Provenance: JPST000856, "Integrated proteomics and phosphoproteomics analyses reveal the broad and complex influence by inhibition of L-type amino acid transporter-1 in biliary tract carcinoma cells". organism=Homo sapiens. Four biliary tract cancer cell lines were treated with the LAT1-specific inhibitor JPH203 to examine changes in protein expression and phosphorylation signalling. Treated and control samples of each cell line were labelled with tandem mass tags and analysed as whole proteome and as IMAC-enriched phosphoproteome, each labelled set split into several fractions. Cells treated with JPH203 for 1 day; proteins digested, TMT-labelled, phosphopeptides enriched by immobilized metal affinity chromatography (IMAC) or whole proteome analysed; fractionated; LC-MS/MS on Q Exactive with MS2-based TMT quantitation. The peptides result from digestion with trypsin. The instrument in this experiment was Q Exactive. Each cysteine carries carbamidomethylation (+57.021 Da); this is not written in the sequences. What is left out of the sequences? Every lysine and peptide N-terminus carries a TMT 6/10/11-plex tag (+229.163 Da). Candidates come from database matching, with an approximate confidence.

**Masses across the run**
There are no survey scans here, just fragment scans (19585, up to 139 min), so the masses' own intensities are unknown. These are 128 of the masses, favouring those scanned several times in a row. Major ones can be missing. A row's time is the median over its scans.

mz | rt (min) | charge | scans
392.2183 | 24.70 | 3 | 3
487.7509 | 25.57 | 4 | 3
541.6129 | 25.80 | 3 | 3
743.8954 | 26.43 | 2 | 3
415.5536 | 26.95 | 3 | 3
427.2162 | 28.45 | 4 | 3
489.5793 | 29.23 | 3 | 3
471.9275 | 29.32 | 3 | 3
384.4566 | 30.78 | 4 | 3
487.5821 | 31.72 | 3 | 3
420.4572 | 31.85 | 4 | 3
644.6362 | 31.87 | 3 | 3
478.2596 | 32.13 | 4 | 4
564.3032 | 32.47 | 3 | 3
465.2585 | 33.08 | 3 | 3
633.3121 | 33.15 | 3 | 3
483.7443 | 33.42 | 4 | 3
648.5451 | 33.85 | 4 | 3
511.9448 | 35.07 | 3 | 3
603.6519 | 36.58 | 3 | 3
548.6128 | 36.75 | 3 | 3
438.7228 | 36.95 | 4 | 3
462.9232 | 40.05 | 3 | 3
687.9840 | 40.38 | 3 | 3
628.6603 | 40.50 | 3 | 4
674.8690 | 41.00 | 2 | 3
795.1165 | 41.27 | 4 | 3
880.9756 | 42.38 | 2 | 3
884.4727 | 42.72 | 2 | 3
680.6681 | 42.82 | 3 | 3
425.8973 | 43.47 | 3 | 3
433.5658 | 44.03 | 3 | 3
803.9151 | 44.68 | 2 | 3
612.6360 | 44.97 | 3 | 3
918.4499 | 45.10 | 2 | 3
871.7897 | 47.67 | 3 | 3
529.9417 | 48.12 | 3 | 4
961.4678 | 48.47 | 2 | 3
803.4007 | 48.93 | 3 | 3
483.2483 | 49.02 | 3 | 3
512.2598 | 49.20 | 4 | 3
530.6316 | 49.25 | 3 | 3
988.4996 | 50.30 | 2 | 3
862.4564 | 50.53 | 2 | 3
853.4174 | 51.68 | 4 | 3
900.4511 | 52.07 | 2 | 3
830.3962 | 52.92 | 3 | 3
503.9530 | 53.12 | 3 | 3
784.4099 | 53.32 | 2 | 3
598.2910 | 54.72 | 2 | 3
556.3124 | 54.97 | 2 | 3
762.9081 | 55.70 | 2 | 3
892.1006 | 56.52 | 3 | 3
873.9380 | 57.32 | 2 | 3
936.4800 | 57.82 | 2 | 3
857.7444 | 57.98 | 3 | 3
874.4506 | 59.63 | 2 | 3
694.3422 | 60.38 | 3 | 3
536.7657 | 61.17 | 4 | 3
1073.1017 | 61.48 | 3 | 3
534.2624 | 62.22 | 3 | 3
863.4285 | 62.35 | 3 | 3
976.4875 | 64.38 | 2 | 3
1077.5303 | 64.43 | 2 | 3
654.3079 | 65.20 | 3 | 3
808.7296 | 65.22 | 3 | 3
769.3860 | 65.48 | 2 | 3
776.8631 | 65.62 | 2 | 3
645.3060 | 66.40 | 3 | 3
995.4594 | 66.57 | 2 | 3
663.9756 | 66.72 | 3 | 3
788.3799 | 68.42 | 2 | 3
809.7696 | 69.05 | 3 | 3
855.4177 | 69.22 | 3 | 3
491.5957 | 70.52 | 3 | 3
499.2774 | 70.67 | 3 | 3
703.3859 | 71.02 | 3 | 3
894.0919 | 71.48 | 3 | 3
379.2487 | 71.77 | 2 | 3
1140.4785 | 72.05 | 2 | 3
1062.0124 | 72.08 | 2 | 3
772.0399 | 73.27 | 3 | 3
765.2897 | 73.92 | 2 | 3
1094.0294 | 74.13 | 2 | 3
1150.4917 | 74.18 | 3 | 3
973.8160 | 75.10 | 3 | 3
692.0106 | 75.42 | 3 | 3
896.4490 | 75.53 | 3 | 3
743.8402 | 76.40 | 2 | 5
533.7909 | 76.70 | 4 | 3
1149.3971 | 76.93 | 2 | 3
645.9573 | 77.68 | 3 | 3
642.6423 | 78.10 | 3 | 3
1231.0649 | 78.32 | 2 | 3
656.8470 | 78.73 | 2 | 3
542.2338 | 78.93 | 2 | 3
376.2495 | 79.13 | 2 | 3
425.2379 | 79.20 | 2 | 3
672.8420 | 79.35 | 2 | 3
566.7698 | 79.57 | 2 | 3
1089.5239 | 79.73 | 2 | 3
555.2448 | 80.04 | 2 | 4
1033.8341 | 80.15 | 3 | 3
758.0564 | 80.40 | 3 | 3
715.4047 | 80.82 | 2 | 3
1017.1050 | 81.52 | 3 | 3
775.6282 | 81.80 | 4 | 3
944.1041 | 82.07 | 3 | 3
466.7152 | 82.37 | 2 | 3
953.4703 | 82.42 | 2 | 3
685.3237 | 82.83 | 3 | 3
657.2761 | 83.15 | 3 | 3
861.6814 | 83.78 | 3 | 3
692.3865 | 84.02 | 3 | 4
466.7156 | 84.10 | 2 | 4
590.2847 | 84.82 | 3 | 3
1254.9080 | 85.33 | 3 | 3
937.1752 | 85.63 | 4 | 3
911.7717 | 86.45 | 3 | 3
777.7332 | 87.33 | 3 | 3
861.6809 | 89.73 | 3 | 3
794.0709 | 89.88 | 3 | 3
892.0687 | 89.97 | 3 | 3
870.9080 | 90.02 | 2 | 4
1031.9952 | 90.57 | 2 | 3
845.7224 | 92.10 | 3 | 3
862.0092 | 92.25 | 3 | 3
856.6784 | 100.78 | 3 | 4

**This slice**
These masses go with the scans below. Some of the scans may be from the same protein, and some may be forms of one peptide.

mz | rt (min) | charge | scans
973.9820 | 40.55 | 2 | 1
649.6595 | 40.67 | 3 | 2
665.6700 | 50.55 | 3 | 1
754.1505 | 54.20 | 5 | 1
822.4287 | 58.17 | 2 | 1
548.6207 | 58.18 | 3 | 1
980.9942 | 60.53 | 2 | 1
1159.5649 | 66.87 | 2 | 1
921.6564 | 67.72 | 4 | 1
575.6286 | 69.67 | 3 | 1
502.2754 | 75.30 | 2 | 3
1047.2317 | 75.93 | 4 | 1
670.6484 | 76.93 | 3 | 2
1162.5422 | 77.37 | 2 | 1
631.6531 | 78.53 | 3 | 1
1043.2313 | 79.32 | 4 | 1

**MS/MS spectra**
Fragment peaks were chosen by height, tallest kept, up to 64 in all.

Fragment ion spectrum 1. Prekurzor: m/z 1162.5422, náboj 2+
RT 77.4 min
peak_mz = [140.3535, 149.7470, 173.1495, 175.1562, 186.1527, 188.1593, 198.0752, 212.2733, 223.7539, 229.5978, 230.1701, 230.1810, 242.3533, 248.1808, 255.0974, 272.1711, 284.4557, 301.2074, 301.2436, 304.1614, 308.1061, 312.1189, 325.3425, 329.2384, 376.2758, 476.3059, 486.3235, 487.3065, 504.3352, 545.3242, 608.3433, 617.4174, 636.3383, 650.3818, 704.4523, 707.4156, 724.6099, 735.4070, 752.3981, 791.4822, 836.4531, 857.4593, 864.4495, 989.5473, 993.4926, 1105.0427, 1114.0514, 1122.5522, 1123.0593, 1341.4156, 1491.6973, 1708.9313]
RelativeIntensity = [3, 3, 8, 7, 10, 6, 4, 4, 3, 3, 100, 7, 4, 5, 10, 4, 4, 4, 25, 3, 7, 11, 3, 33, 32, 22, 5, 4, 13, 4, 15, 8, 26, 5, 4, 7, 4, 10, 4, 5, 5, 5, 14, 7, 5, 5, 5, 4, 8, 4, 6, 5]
Call: VFCVEEEDS[Phospho]ESSLQK (98%)
Source protein: Ribosomal RNA processing protein 1 homolog B (RRP1B, Q14684)
Annotation: 376.2758 -> y1, 504.3352 -> y2, 617.4174 -> y3, 704.4523 -> y4, 791.4822 -> y5, 329.2384 -> b1, 476.3059 -> b2, 636.3383 -> b3, 735.4070 -> b4, 864.4495 -> b5, 993.4926 -> b6, 486.3235 -> y2-H2O, 487.3065 -> y2-NH3, 989.5473 -> y7-H3PO4, 1491.6973 -> y11-H3PO4, 301.2436 -> a1, 608.3433 -> a3, 707.4156 -> a4, 836.4531 -> a5, 308.1061 -> internal-FC, 230.1701 -> cleaved tag

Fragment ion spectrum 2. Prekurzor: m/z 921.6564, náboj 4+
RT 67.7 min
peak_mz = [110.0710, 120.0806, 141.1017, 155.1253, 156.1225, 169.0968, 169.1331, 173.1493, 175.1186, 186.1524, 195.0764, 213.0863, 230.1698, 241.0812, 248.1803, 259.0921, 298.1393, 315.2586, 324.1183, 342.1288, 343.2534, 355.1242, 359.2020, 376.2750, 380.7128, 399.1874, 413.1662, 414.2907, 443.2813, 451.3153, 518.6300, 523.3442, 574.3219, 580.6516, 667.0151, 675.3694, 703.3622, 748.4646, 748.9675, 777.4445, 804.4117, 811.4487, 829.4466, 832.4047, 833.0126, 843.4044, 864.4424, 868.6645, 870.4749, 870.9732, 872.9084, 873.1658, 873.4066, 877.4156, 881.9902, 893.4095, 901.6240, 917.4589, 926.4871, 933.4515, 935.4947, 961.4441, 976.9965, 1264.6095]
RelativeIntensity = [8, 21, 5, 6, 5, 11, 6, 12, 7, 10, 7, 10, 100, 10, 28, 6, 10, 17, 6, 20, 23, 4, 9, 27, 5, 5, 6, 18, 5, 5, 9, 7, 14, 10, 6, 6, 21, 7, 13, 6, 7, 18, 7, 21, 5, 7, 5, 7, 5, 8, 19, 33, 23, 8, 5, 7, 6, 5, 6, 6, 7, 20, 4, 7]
Call: IACEEEFS[Phospho]DS[Phospho]EEEGEGGRKNSSNFK picked at isotope +1 (55%) or IACEEEFSDSEEEGEGGRKNS[Phospho]S[Phospho]NFK picked at isotope +1 (20%)
Positional isomers that this scan does not fully resolve.
Source protein: Histone deacetylase 1 (HDAC1, Q13547), if the peptide is right
Annotation (top candidate): 376.2750 -> y1, 523.3442 -> y2, 811.4487 -> y5, 343.2534 -> b1, 414.2907 -> b2, 574.3219 -> b3, 703.3622 -> b4, 832.4047 -> b5, 961.4441 -> b6, 315.2586 -> a1, 675.3694 -> a4, 804.4117 -> a5, 933.4515 -> a6, 120.0806 -> imm(F), 230.1698 -> cleaved tag

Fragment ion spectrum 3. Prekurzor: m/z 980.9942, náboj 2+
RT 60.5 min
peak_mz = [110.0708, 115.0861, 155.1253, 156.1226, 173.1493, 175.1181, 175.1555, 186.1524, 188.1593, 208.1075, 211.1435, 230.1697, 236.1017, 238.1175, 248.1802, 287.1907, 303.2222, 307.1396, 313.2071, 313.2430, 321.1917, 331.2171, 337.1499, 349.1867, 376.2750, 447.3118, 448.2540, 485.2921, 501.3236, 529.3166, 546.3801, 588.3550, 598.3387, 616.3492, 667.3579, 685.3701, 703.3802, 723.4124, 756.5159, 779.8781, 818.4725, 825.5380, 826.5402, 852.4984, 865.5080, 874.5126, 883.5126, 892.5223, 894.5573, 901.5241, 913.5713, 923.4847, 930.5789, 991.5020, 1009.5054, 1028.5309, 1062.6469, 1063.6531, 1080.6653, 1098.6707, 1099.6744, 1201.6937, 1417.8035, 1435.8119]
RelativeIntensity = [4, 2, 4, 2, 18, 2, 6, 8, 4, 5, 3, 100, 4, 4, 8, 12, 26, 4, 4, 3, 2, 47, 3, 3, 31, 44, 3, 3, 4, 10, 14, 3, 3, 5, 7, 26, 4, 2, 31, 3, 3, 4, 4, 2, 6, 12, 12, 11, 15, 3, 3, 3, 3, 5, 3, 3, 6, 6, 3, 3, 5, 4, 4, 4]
Call: TPTSS[Phospho]PASS[Phospho]PLVAK (70%) or TPTSSPAS[Phospho]S[Phospho]PLVAK (20%) or TPTSS[Phospho]PAS[Phospho]SPLVAK (5%)
Positional isomers that this scan does not fully resolve.
Source protein: Ribosomal RNA processing protein 1 homolog B (RRP1B, Q14684)
Annotation (top candidate): 376.2750 -> y1, 447.3118 -> y2, 546.3801 -> y3, 756.5159 -> y5, 331.2171 -> b1, 529.3166 -> b3, 616.3492 -> b4, 825.5380 -> y6-H3PO4, 1080.6653 -> y9-H3PO4, 598.3387 -> b4-H2O, 685.3701 -> b5-H3PO4, 303.2222 -> a1, 501.3236 -> a3, 588.3550 -> a4, 211.1435 -> internal-PL, 230.1697 -> cleaved tag

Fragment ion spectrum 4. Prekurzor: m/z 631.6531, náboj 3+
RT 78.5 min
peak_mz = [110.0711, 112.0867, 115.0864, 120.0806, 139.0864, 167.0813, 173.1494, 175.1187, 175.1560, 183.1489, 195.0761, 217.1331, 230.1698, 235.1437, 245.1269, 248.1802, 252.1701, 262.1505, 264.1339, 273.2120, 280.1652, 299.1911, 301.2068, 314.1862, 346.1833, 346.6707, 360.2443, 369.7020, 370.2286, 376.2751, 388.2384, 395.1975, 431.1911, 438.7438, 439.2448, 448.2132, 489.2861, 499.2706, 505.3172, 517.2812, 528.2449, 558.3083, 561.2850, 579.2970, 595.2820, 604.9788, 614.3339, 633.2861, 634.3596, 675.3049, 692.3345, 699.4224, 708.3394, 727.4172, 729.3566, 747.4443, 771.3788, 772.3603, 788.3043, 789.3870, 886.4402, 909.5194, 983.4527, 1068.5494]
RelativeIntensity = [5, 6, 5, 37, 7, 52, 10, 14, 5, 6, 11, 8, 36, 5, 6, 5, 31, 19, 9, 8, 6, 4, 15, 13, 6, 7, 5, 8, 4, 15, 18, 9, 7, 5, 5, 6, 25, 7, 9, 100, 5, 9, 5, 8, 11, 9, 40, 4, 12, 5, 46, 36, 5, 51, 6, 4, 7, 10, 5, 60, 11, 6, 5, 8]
Call: ASEPLLS[Phospho]PPPFGESR (99%)
Source protein: Histone-lysine N-methyltransferase 2D (KMT2D, O14686)
Annotation: 175.1187 -> y1, 262.1505 -> y2, 448.2132 -> y4, 595.2820 -> y5, 692.3345 -> y6, 346.6707 -> y6^2, 789.3870 -> y7, 395.1975 -> y7^2, 886.4402 -> y8, 301.2068 -> b1, 388.2384 -> b2, 517.2812 -> b3, 614.3339 -> b4, 727.4172 -> b5, 245.1269 -> y2-NH3, 431.1911 -> y4-NH3, 675.3049 -> y6-NH3, 771.3788 -> y7-H2O, 772.3603 -> y7-NH3, 1068.5494 -> y10-H3PO4, 370.2286 -> b2-H2O, 499.2706 -> b3-H2O, 909.5194 -> b7-H3PO4, 273.2120 -> a1, 360.2443 -> a2, 489.2861 -> a3, 699.4224 -> a5, 528.2449 -> internal-PPFGE, 112.0867 -> imm(R-NH3), 120.0806 -> imm(F), 230.1698 -> cleaved tag

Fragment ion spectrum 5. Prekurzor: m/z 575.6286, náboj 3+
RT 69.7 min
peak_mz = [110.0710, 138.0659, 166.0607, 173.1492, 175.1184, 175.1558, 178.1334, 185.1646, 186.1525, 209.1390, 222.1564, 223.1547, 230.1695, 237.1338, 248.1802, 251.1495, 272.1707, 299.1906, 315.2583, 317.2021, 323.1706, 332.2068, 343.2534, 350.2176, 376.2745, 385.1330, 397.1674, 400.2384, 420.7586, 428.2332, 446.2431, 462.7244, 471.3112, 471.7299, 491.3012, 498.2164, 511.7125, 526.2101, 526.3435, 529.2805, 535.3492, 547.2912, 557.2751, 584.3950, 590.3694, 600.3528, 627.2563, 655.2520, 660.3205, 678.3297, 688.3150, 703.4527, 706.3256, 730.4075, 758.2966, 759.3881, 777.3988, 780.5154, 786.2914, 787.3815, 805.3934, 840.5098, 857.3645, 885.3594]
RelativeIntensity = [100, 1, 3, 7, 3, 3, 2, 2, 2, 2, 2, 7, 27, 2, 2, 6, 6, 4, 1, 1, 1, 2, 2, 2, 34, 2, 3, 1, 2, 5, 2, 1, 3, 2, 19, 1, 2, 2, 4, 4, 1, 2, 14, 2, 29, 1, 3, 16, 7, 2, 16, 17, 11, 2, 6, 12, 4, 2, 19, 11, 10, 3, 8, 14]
Call: unassigned

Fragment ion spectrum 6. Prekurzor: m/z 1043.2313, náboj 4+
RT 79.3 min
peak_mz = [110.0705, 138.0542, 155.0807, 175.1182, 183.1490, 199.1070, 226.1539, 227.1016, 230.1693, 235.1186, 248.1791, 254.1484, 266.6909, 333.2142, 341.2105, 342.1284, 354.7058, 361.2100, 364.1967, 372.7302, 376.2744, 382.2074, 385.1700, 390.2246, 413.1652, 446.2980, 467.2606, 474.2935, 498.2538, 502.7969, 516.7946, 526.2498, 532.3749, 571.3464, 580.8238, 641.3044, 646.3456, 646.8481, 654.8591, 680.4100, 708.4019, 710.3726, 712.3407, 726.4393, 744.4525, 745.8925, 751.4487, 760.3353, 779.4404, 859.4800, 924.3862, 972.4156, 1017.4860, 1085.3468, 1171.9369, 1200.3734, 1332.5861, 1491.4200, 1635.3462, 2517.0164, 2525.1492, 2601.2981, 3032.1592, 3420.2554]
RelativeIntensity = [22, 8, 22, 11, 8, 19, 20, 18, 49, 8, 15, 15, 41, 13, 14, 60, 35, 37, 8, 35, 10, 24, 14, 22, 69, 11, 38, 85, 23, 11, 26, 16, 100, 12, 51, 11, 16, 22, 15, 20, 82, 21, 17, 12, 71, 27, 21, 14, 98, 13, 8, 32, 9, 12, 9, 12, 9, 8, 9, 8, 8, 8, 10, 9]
Call: MLPHAPGVQMQAIPEDAIPEES[Phospho]GDEDEDDPDKR (99%)
Source protein: Histone deacetylase 1 (HDAC1, Q13547)
Annotation: 175.1182 -> y1, 532.3749 -> y2, 266.6909 -> y2^2, 744.4525 -> y4, 372.7302 -> y4^2, 859.4800 -> y5, 760.3353 -> y11^2, 361.2100 -> b1, 474.2935 -> b2, 571.3464 -> b3, 708.4019 -> b4, 354.7058 -> b4^2, 779.4404 -> b5, 390.2246 -> b5^2, 467.2606 -> b7^2, 516.7946 -> b8^2, 580.8238 -> b9^2, 646.3456 -> b10^2, 710.3726 -> b11^2, 745.8925 -> b12^2, 726.4393 -> y4-H2O, 972.4156 -> y15-H3PO4^2, 333.2142 -> a1, 446.2980 -> a2, 680.4100 -> a4, 751.4487 -> a5, 155.0807 -> internal-PG, 199.1070 -> internal-PE-CO, 227.1016 -> internal-PE, 235.1186 -> internal-PH, 254.1484 -> internal-PGV, 342.1284 -> internal-PED, 382.2074 -> internal-PGVQ, 413.1652 -> internal-PEDA, 526.2498 -> internal-PEDAI, 641.3044 -> internal-PGVQMQ, 110.0705 -> imm(H), 230.1693 -> cleaved tag, 646.8481 -> b10^2 13C

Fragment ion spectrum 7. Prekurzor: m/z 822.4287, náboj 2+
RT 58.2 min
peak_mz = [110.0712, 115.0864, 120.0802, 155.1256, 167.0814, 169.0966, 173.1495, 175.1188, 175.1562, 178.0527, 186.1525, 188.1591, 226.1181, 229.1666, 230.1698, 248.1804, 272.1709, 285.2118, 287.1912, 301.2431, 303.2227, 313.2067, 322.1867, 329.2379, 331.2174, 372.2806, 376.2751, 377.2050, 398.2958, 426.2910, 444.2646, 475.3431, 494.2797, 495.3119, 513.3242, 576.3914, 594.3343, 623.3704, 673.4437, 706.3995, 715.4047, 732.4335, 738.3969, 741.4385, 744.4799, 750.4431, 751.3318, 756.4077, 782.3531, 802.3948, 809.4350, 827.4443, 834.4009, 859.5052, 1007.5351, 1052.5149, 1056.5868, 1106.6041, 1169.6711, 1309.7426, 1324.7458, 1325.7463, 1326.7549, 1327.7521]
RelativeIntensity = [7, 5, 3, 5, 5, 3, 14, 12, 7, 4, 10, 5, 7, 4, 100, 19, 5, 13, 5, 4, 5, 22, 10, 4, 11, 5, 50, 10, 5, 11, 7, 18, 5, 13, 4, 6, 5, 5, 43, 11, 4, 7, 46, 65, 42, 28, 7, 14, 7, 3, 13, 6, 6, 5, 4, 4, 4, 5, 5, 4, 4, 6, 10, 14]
Call: M[Oxidation]LS[Phospho]QDAPTVK (99%)
Source protein: Nibrin (NBN, O60934)
Annotation: 376.2751 -> y1, 475.3431 -> y2, 576.3914 -> y3, 673.4437 -> y4, 744.4799 -> y5, 859.5052 -> y6, 377.2050 -> b1, 1056.5868 -> y8-H3PO4, 1169.6711 -> y9-H3PO4, 426.2910 -> b2-CH4SO, 802.3948 -> b5-H3PO4, 230.1698 -> cleaved tag

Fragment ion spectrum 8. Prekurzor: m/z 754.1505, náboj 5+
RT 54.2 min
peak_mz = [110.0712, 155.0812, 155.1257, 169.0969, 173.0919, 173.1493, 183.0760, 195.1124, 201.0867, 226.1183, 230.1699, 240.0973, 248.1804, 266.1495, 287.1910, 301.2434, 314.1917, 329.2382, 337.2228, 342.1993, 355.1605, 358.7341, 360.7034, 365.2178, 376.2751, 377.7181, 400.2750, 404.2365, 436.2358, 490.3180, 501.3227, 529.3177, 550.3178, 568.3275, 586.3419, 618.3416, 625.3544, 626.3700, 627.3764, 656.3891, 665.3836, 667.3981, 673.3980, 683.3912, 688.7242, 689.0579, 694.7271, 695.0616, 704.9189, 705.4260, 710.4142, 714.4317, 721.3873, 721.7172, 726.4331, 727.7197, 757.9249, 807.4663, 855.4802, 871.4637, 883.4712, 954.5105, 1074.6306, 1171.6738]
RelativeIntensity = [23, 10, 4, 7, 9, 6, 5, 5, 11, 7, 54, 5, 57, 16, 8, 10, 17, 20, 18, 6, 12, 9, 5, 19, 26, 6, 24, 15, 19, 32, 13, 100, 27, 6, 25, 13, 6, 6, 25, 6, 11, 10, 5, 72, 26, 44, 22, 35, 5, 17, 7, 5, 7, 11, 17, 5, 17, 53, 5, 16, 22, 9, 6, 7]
Call: unknown

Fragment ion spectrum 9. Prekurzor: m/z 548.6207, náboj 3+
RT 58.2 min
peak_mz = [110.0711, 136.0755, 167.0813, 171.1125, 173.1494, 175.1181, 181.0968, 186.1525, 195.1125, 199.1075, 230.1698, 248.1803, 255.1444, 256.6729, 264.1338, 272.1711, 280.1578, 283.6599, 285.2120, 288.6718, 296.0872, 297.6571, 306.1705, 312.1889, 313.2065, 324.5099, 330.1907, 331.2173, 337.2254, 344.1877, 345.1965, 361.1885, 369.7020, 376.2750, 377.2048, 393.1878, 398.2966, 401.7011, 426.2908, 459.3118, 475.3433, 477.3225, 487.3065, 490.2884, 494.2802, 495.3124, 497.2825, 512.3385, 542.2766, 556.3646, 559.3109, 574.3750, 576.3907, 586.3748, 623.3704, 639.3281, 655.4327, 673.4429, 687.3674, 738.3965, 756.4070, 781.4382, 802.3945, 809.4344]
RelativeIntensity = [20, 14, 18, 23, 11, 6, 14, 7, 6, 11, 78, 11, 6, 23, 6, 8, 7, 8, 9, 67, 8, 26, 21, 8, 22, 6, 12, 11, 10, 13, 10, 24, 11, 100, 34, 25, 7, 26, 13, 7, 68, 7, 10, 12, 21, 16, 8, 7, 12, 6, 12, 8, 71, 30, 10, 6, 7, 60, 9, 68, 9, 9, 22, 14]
Same neutral mass as scan 7, in a different charge state and at about the same time. The peaks in common include scan 7's b1, y1, y2, y3 and y4.
Call: M[Oxidation]LS[Phospho]QDAPTVK (99%)
Source protein: Nibrin (NBN, O60934)
Annotation: 376.2750 -> y1, 475.3433 -> y2, 576.3907 -> y3, 673.4429 -> y4, 337.2254 -> y4^2, 377.2048 -> b1, 490.2884 -> b2, 655.4327 -> y4-H2O, 426.2908 -> b2-CH4SO, 559.3109 -> b3-H3PO4, 687.3674 -> b4-H3PO4, 802.3945 -> b5-H3PO4, 230.1698 -> cleaved tag

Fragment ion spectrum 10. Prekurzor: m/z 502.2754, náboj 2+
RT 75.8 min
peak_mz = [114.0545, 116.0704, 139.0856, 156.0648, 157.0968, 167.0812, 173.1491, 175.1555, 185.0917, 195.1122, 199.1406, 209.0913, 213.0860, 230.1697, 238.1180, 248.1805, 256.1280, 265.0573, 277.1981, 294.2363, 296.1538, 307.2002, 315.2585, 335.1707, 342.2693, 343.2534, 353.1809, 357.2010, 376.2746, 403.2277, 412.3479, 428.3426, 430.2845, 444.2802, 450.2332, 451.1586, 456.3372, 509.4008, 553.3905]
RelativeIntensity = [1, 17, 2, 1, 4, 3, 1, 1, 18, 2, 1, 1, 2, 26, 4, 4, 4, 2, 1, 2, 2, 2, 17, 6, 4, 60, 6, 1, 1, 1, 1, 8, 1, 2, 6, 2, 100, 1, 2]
Call: LLPPAS[Phospho]P (65%) or LIPPAS[Phospho]P (15%) or ILPPAS[Phospho]P (15%)
The I/L forms fit the peaks equally well.
Source protein: Telomere length regulation protein TEL2 homolog (TELO2, Q9Y4R8) (or a close relative)
Annotation (top candidate): 116.0704 -> y1, 451.1586 -> y4, 343.2534 -> b1, 456.3372 -> b2, 553.3905 -> b3, 185.0917 -> y2-H3PO4, 265.0573 -> y2-H2O, 256.1280 -> y3-H3PO4, 353.1809 -> y4-H3PO4, 450.2332 -> y5-H3PO4, 315.2585 -> a1, 428.3426 -> a2, 195.1122 -> internal-PP, 230.1697 -> cleaved tag

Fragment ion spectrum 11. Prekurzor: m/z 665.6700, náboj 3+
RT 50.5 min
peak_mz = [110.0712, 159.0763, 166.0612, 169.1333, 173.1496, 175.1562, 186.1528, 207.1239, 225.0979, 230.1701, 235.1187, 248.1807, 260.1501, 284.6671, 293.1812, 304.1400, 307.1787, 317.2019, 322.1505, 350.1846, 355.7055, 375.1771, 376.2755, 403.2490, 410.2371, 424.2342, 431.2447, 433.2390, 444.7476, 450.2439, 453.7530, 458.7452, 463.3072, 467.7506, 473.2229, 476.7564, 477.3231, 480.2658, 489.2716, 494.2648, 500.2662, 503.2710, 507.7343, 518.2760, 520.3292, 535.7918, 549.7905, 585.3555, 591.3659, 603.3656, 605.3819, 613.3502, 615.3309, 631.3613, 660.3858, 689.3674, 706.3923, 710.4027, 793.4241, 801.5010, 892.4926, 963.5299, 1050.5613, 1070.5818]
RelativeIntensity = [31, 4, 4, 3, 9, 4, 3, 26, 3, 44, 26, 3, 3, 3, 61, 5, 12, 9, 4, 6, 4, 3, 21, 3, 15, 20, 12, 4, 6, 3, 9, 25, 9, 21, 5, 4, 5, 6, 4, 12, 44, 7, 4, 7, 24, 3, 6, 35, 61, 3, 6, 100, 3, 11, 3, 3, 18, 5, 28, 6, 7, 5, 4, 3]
Call: SNS[Phospho]LPHSAVSNAGSK picked at isotope +1 (60%) or SNSLPHSAVS[Phospho]N[Deamidated]AGSK (25%) or SNSLPHS[Phospho]AVSNAGSK picked at isotope +1 (5%)
Source protein: WD repeat-containing protein 20 (WDR20, Q8TBZ3)
Annotation (top candidate): 376.2755 -> y1, 463.3072 -> y2, 520.3292 -> y3, 591.3659 -> y4, 317.2019 -> b1, 431.2447 -> b2, 473.2229 -> b6^2, 500.2662 -> b3-H3PO4, 613.3502 -> b4-H3PO4, 710.4027 -> b5-H3PO4, 424.2342 -> b6-H3PO4^2, 467.7506 -> b7-H3PO4^2, 507.7343 -> b7-H2O^2, 503.2710 -> b8-H3PO4^2, 403.2490 -> a2, 159.0763 -> internal-SA, 207.1239 -> internal-PH-CO, 225.0979 -> internal-HS, 235.1187 -> internal-PH, 304.1400 -> internal-PHS-H2O, 322.1505 -> internal-PHS, 110.0712 -> imm(H), 230.1701 -> cleaved tag

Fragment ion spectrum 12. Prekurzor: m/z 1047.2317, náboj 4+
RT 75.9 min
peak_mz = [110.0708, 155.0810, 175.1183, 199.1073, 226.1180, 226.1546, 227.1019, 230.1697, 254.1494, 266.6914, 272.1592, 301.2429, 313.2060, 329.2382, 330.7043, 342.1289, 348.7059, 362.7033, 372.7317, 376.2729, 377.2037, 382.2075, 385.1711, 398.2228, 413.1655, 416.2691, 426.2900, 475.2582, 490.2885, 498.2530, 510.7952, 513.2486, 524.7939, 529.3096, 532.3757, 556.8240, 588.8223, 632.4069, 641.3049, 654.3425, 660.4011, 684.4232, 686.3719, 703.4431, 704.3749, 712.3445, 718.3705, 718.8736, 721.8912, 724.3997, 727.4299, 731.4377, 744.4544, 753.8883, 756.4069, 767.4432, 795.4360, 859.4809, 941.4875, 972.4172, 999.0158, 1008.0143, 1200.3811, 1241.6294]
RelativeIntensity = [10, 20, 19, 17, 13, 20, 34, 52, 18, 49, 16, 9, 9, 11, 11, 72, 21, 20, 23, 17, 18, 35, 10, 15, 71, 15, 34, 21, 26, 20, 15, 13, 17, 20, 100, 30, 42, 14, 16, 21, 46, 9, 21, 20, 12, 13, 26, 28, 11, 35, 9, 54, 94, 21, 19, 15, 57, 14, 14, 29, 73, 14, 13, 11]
Relative to scan 6, this peptide measures about 16.00 Da heavier. Recurring here: scan 6's y1, y2, y2^2, y4, y4^2 and y5. Shifted by that mass, divided by the ion's charge: that scan's b1 to 377.2037, b2 to 490.2885, b4 to 724.3997, b4^2 to 362.7033, b5 to 795.4360.
Call: M[Oxidation]LPHAPGVQMQAIPEDAIPEES[Phospho]GDEDEDDPDKR (90%)
Source protein: Histone deacetylase 1 (HDAC1, Q13547)
Annotation: 175.1183 -> y1, 532.3757 -> y2, 266.6914 -> y2^2, 744.4544 -> y4, 372.7317 -> y4^2, 859.4809 -> y5, 377.2037 -> b1, 490.2885 -> b2, 724.3997 -> b4, 362.7033 -> b4^2, 795.4360 -> b5, 398.2228 -> b5^2, 475.2582 -> b7^2, 524.7939 -> b8^2, 588.8223 -> b9^2, 654.3425 -> b10^2, 718.3705 -> b11^2, 753.8883 -> b12^2, 727.4299 -> y4-NH3, 972.4172 -> y15-H3PO4^2, 426.2900 -> b2-CH4SO, 660.4011 -> b4-CH4SO, 731.4377 -> b5-CH4SO, 767.4432 -> a5, 155.0810 -> internal-PG, 199.1073 -> internal-PE-CO, 226.1180 -> internal-APG, 227.1019 -> internal-PE, 254.1494 -> internal-PGV, 342.1289 -> internal-PED, 382.2075 -> internal-PGVQ, 413.1655 -> internal-PEDA, 513.2486 -> internal-PGVQM, 641.3049 -> internal-PGVQMQ, 110.0708 -> imm(H), 230.1697 -> cleaved tag, 718.8736 -> b11^2 13C

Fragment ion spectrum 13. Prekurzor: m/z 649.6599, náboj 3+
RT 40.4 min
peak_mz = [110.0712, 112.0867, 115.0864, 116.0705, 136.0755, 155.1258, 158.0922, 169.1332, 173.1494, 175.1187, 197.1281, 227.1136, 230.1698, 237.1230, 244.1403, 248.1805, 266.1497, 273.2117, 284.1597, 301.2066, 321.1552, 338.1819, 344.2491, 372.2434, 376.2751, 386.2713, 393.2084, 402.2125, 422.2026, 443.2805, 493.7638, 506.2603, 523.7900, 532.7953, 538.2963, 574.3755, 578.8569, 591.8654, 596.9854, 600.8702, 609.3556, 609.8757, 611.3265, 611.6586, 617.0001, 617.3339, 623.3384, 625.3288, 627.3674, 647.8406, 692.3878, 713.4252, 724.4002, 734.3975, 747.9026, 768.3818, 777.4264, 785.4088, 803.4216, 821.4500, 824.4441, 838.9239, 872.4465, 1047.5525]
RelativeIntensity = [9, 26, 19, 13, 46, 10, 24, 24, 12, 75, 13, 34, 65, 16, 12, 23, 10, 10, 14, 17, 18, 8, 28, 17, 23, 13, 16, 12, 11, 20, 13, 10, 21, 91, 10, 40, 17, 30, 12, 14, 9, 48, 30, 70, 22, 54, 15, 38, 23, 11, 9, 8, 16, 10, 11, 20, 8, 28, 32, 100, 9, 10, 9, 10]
Call: RNS[Phospho]TDSRPVSVTYR (50%) or RNST[Phospho]DSRPVSVTYR (25%) or RNSTDS[Phospho]RPVSVTYR (20%)
Positional isomers that this scan does not fully resolve.
Source protein: WD repeat-containing protein 20 (WDR20, Q8TBZ3)
Annotation (top candidate): 175.1187 -> y1, 338.1819 -> y2, 538.2963 -> y4, 625.3288 -> y5, 724.4002 -> y6, 821.4500 -> y7, 532.7953 -> y9^2, 386.2713 -> b1, 158.0922 -> y1-NH3, 321.1552 -> y2-NH3, 422.2026 -> y3-NH3, 1047.5525 -> y9-NH3, 523.7900 -> y9-H2O^2, 785.4088 -> b5-H3PO4, 393.2084 -> b5-H3PO4^2, 872.4465 -> b6-H3PO4, 617.0001 -> prec-H3PO4^3, 266.1497 -> internal-PVS-H2O, 284.1597 -> internal-PVS, 112.0867 -> imm(R-NH3), 136.0755 -> imm(Y), 230.1698 -> cleaved tag

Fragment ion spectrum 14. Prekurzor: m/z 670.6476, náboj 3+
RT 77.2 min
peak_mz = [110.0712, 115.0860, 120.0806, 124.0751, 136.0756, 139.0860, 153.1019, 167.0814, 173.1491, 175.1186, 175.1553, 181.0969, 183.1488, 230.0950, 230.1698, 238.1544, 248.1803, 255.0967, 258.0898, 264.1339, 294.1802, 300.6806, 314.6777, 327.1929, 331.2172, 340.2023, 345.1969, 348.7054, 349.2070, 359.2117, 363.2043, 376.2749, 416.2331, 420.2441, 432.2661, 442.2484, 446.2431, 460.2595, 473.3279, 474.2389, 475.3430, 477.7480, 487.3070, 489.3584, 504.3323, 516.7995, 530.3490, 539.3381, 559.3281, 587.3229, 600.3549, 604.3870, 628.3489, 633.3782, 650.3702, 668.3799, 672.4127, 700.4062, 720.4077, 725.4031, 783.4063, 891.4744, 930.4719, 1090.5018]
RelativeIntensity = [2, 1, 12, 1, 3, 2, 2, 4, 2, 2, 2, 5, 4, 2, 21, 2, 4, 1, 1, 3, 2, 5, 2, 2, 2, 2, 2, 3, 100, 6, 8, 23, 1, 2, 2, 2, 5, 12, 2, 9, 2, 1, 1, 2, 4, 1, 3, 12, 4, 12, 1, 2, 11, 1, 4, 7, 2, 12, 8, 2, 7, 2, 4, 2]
Call: ETVS[Phospho]PPCFDEYK (99%)
Source protein: PR domain zinc finger protein 2 (PRDM2, Q13029)
Annotation: 376.2749 -> y1, 539.3381 -> y2, 668.3799 -> y3, 783.4063 -> y4, 930.4719 -> y5, 1090.5018 -> y6, 359.2117 -> b1, 460.2595 -> b2, 559.3281 -> b3, 650.3702 -> y3-H2O, 442.2484 -> b2-H2O, 628.3489 -> b4-H3PO4, 725.4031 -> b5-H3PO4, 331.2172 -> a1, 432.2661 -> a2, 120.0806 -> imm(F), 136.0756 -> imm(Y), 230.1698 -> cleaved tag

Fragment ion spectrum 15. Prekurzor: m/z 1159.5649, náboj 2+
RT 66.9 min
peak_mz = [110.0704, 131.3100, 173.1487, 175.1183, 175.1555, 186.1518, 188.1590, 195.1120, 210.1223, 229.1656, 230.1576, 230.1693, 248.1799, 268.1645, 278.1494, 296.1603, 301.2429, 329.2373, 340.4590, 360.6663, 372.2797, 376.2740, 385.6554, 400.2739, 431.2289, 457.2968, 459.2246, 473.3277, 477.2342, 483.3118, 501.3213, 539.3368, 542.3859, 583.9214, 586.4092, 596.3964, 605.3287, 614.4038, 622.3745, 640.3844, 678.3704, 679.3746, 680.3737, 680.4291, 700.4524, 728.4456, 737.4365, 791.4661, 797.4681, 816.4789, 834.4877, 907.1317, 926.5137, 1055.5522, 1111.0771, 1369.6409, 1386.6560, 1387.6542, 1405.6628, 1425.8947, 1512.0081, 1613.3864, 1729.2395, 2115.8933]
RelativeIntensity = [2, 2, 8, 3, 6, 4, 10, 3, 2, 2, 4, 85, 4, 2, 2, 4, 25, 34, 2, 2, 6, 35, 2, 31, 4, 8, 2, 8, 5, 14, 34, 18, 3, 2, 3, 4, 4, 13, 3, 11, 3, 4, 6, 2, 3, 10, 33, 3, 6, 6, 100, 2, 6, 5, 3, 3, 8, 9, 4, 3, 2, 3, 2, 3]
Call: VATLNS[Phospho]EEESDPPTYK (90%) or VATLNSEEES[Phospho]DPPTYK (5%)
Positional isomers that this scan does not fully resolve.
Source protein: Vigilin (HDLBP, Q00341)
Annotation (top candidate): 376.2740 -> y1, 539.3368 -> y2, 640.3844 -> y3, 737.4365 -> y4, 834.4877 -> y5, 329.2373 -> b1, 400.2739 -> b2, 501.3213 -> b3, 614.4038 -> b4, 728.4456 -> b5, 622.3745 -> y3-H2O, 816.4789 -> y5-H2O, 1405.6628 -> y10-H2O, 483.3118 -> b3-H2O, 596.3964 -> b4-H2O, 797.4681 -> b6-H3PO4, 926.5137 -> b7-H3PO4, 1055.5522 -> b8-H3PO4, 1386.6560 -> b11-H3PO4, 301.2429 -> a1, 372.2797 -> a2, 473.3277 -> a3, 586.4092 -> a4, 700.4524 -> a5, 195.1120 -> internal-PP, 278.1494 -> internal-PPT-H2O, 296.1603 -> internal-PPT, 459.2246 -> internal-PPTY, 230.1693 -> cleaved tag, 1387.6542 -> b11-H3PO4 13C

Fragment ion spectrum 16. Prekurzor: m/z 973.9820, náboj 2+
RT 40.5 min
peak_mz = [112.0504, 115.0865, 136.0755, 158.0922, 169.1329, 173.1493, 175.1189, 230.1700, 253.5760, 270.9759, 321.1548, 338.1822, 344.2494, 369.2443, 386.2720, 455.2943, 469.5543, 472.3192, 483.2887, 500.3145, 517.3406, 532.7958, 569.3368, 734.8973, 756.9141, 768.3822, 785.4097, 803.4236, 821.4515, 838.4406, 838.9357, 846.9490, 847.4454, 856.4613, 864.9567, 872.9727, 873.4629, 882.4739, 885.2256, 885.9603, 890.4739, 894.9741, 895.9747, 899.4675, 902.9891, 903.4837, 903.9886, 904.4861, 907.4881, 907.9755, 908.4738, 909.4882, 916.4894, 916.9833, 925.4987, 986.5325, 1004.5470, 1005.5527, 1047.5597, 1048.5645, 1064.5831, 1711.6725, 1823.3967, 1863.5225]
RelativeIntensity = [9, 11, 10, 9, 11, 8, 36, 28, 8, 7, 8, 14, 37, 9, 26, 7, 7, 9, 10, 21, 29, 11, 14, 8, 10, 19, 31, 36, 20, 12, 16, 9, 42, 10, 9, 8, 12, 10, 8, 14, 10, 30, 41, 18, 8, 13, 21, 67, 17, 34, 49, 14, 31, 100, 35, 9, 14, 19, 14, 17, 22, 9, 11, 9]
Call: RNS[Phospho]TDSRPVSVTYR (60%) or RNST[Phospho]DSRPVSVTYR (35%)
Positional isomers that this scan does not fully resolve.
Source protein: WD repeat-containing protein 20 (WDR20, Q8TBZ3)
Annotation (top candidate): 175.1189 -> y1, 338.1822 -> y2, 821.4515 -> y7, 1064.5831 -> y9, 532.7958 -> y9^2, 386.2720 -> b1, 500.3145 -> b2, 158.0922 -> y1-NH3, 321.1548 -> y2-NH3, 1047.5597 -> y9-NH3, 483.2887 -> b2-NH3, 569.3368 -> b3-H3PO4, 785.4097 -> b5-H3PO4, 472.3192 -> a2, 136.0755 -> imm(Y), 230.1700 -> cleaved tag, 1048.5645 -> y9-NH3 13C

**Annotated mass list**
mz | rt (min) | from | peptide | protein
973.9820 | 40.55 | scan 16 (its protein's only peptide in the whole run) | RNS[Phospho]TDSRPVSVTYR (site uncertain) | WDR20 (rests on one peptide)
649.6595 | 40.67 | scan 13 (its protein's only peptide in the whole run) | RNS[Phospho]TDSRPVSVTYR (site uncertain) | WDR20 (rests on one peptide)
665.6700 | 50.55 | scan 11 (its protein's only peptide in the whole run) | SNS[Phospho]LPHSAVSNAGSK picked at isotope +1 (modification uncertain) | WDR20 (rests on one peptide)
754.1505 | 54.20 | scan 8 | no label | -
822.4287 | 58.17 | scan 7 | M[Oxidation]LS[Phospho]QDAPTVK | NBN
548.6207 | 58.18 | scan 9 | M[Oxidation]LS[Phospho]QDAPTVK | NBN
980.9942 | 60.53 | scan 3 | TPTSS[Phospho]PASS[Phospho]PLVAK (site uncertain) | RRP1B
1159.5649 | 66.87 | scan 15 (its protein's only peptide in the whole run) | VATLNS[Phospho]EEESDPPTYK (site uncertain) | HDLBP (rests on one peptide)
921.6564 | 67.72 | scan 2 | IACEEEFS[Phospho]DS[Phospho]EEEGEGGRKNSSNFK picked at isotope +1 (uncertain) | HDAC1, if the peptide is right
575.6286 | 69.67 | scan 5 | no label | -
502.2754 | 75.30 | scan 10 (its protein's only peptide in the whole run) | LLPPAS[Phospho]P (I or L uncertain) | TELO2 (or a close relative) (rests on one peptide)
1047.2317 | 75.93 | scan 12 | M[Oxidation]LPHAPGVQMQAIPEDAIPEES[Phospho]GDEDEDDPDKR | HDAC1
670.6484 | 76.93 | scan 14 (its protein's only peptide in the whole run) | ETVS[Phospho]PPCFDEYK | PRDM2 (rests on one peptide)
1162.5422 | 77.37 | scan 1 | VFCVEEEDS[Phospho]ESSLQK | RRP1B
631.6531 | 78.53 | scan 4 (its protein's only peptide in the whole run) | ASEPLLS[Phospho]PPPFGESR | KMT2D (rests on one peptide)
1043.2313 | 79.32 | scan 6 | MLPHAPGVQMQAIPEDAIPEES[Phospho]GDEDEDDPDKR | HDAC1

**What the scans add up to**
- Scans 1 and 3: 2 peptides of Ribosomal RNA processing protein 1 homolog B (RRP1B, Q14684). These scans cover residues 384-398 and 728-741 of its 758 residues.
- Scans 11, 13 and 16: 2 peptides of WD repeat-containing protein 20 (WDR20, Q8TBZ3). These scans cover residues 355-368 and 432-446 of its 569 residues.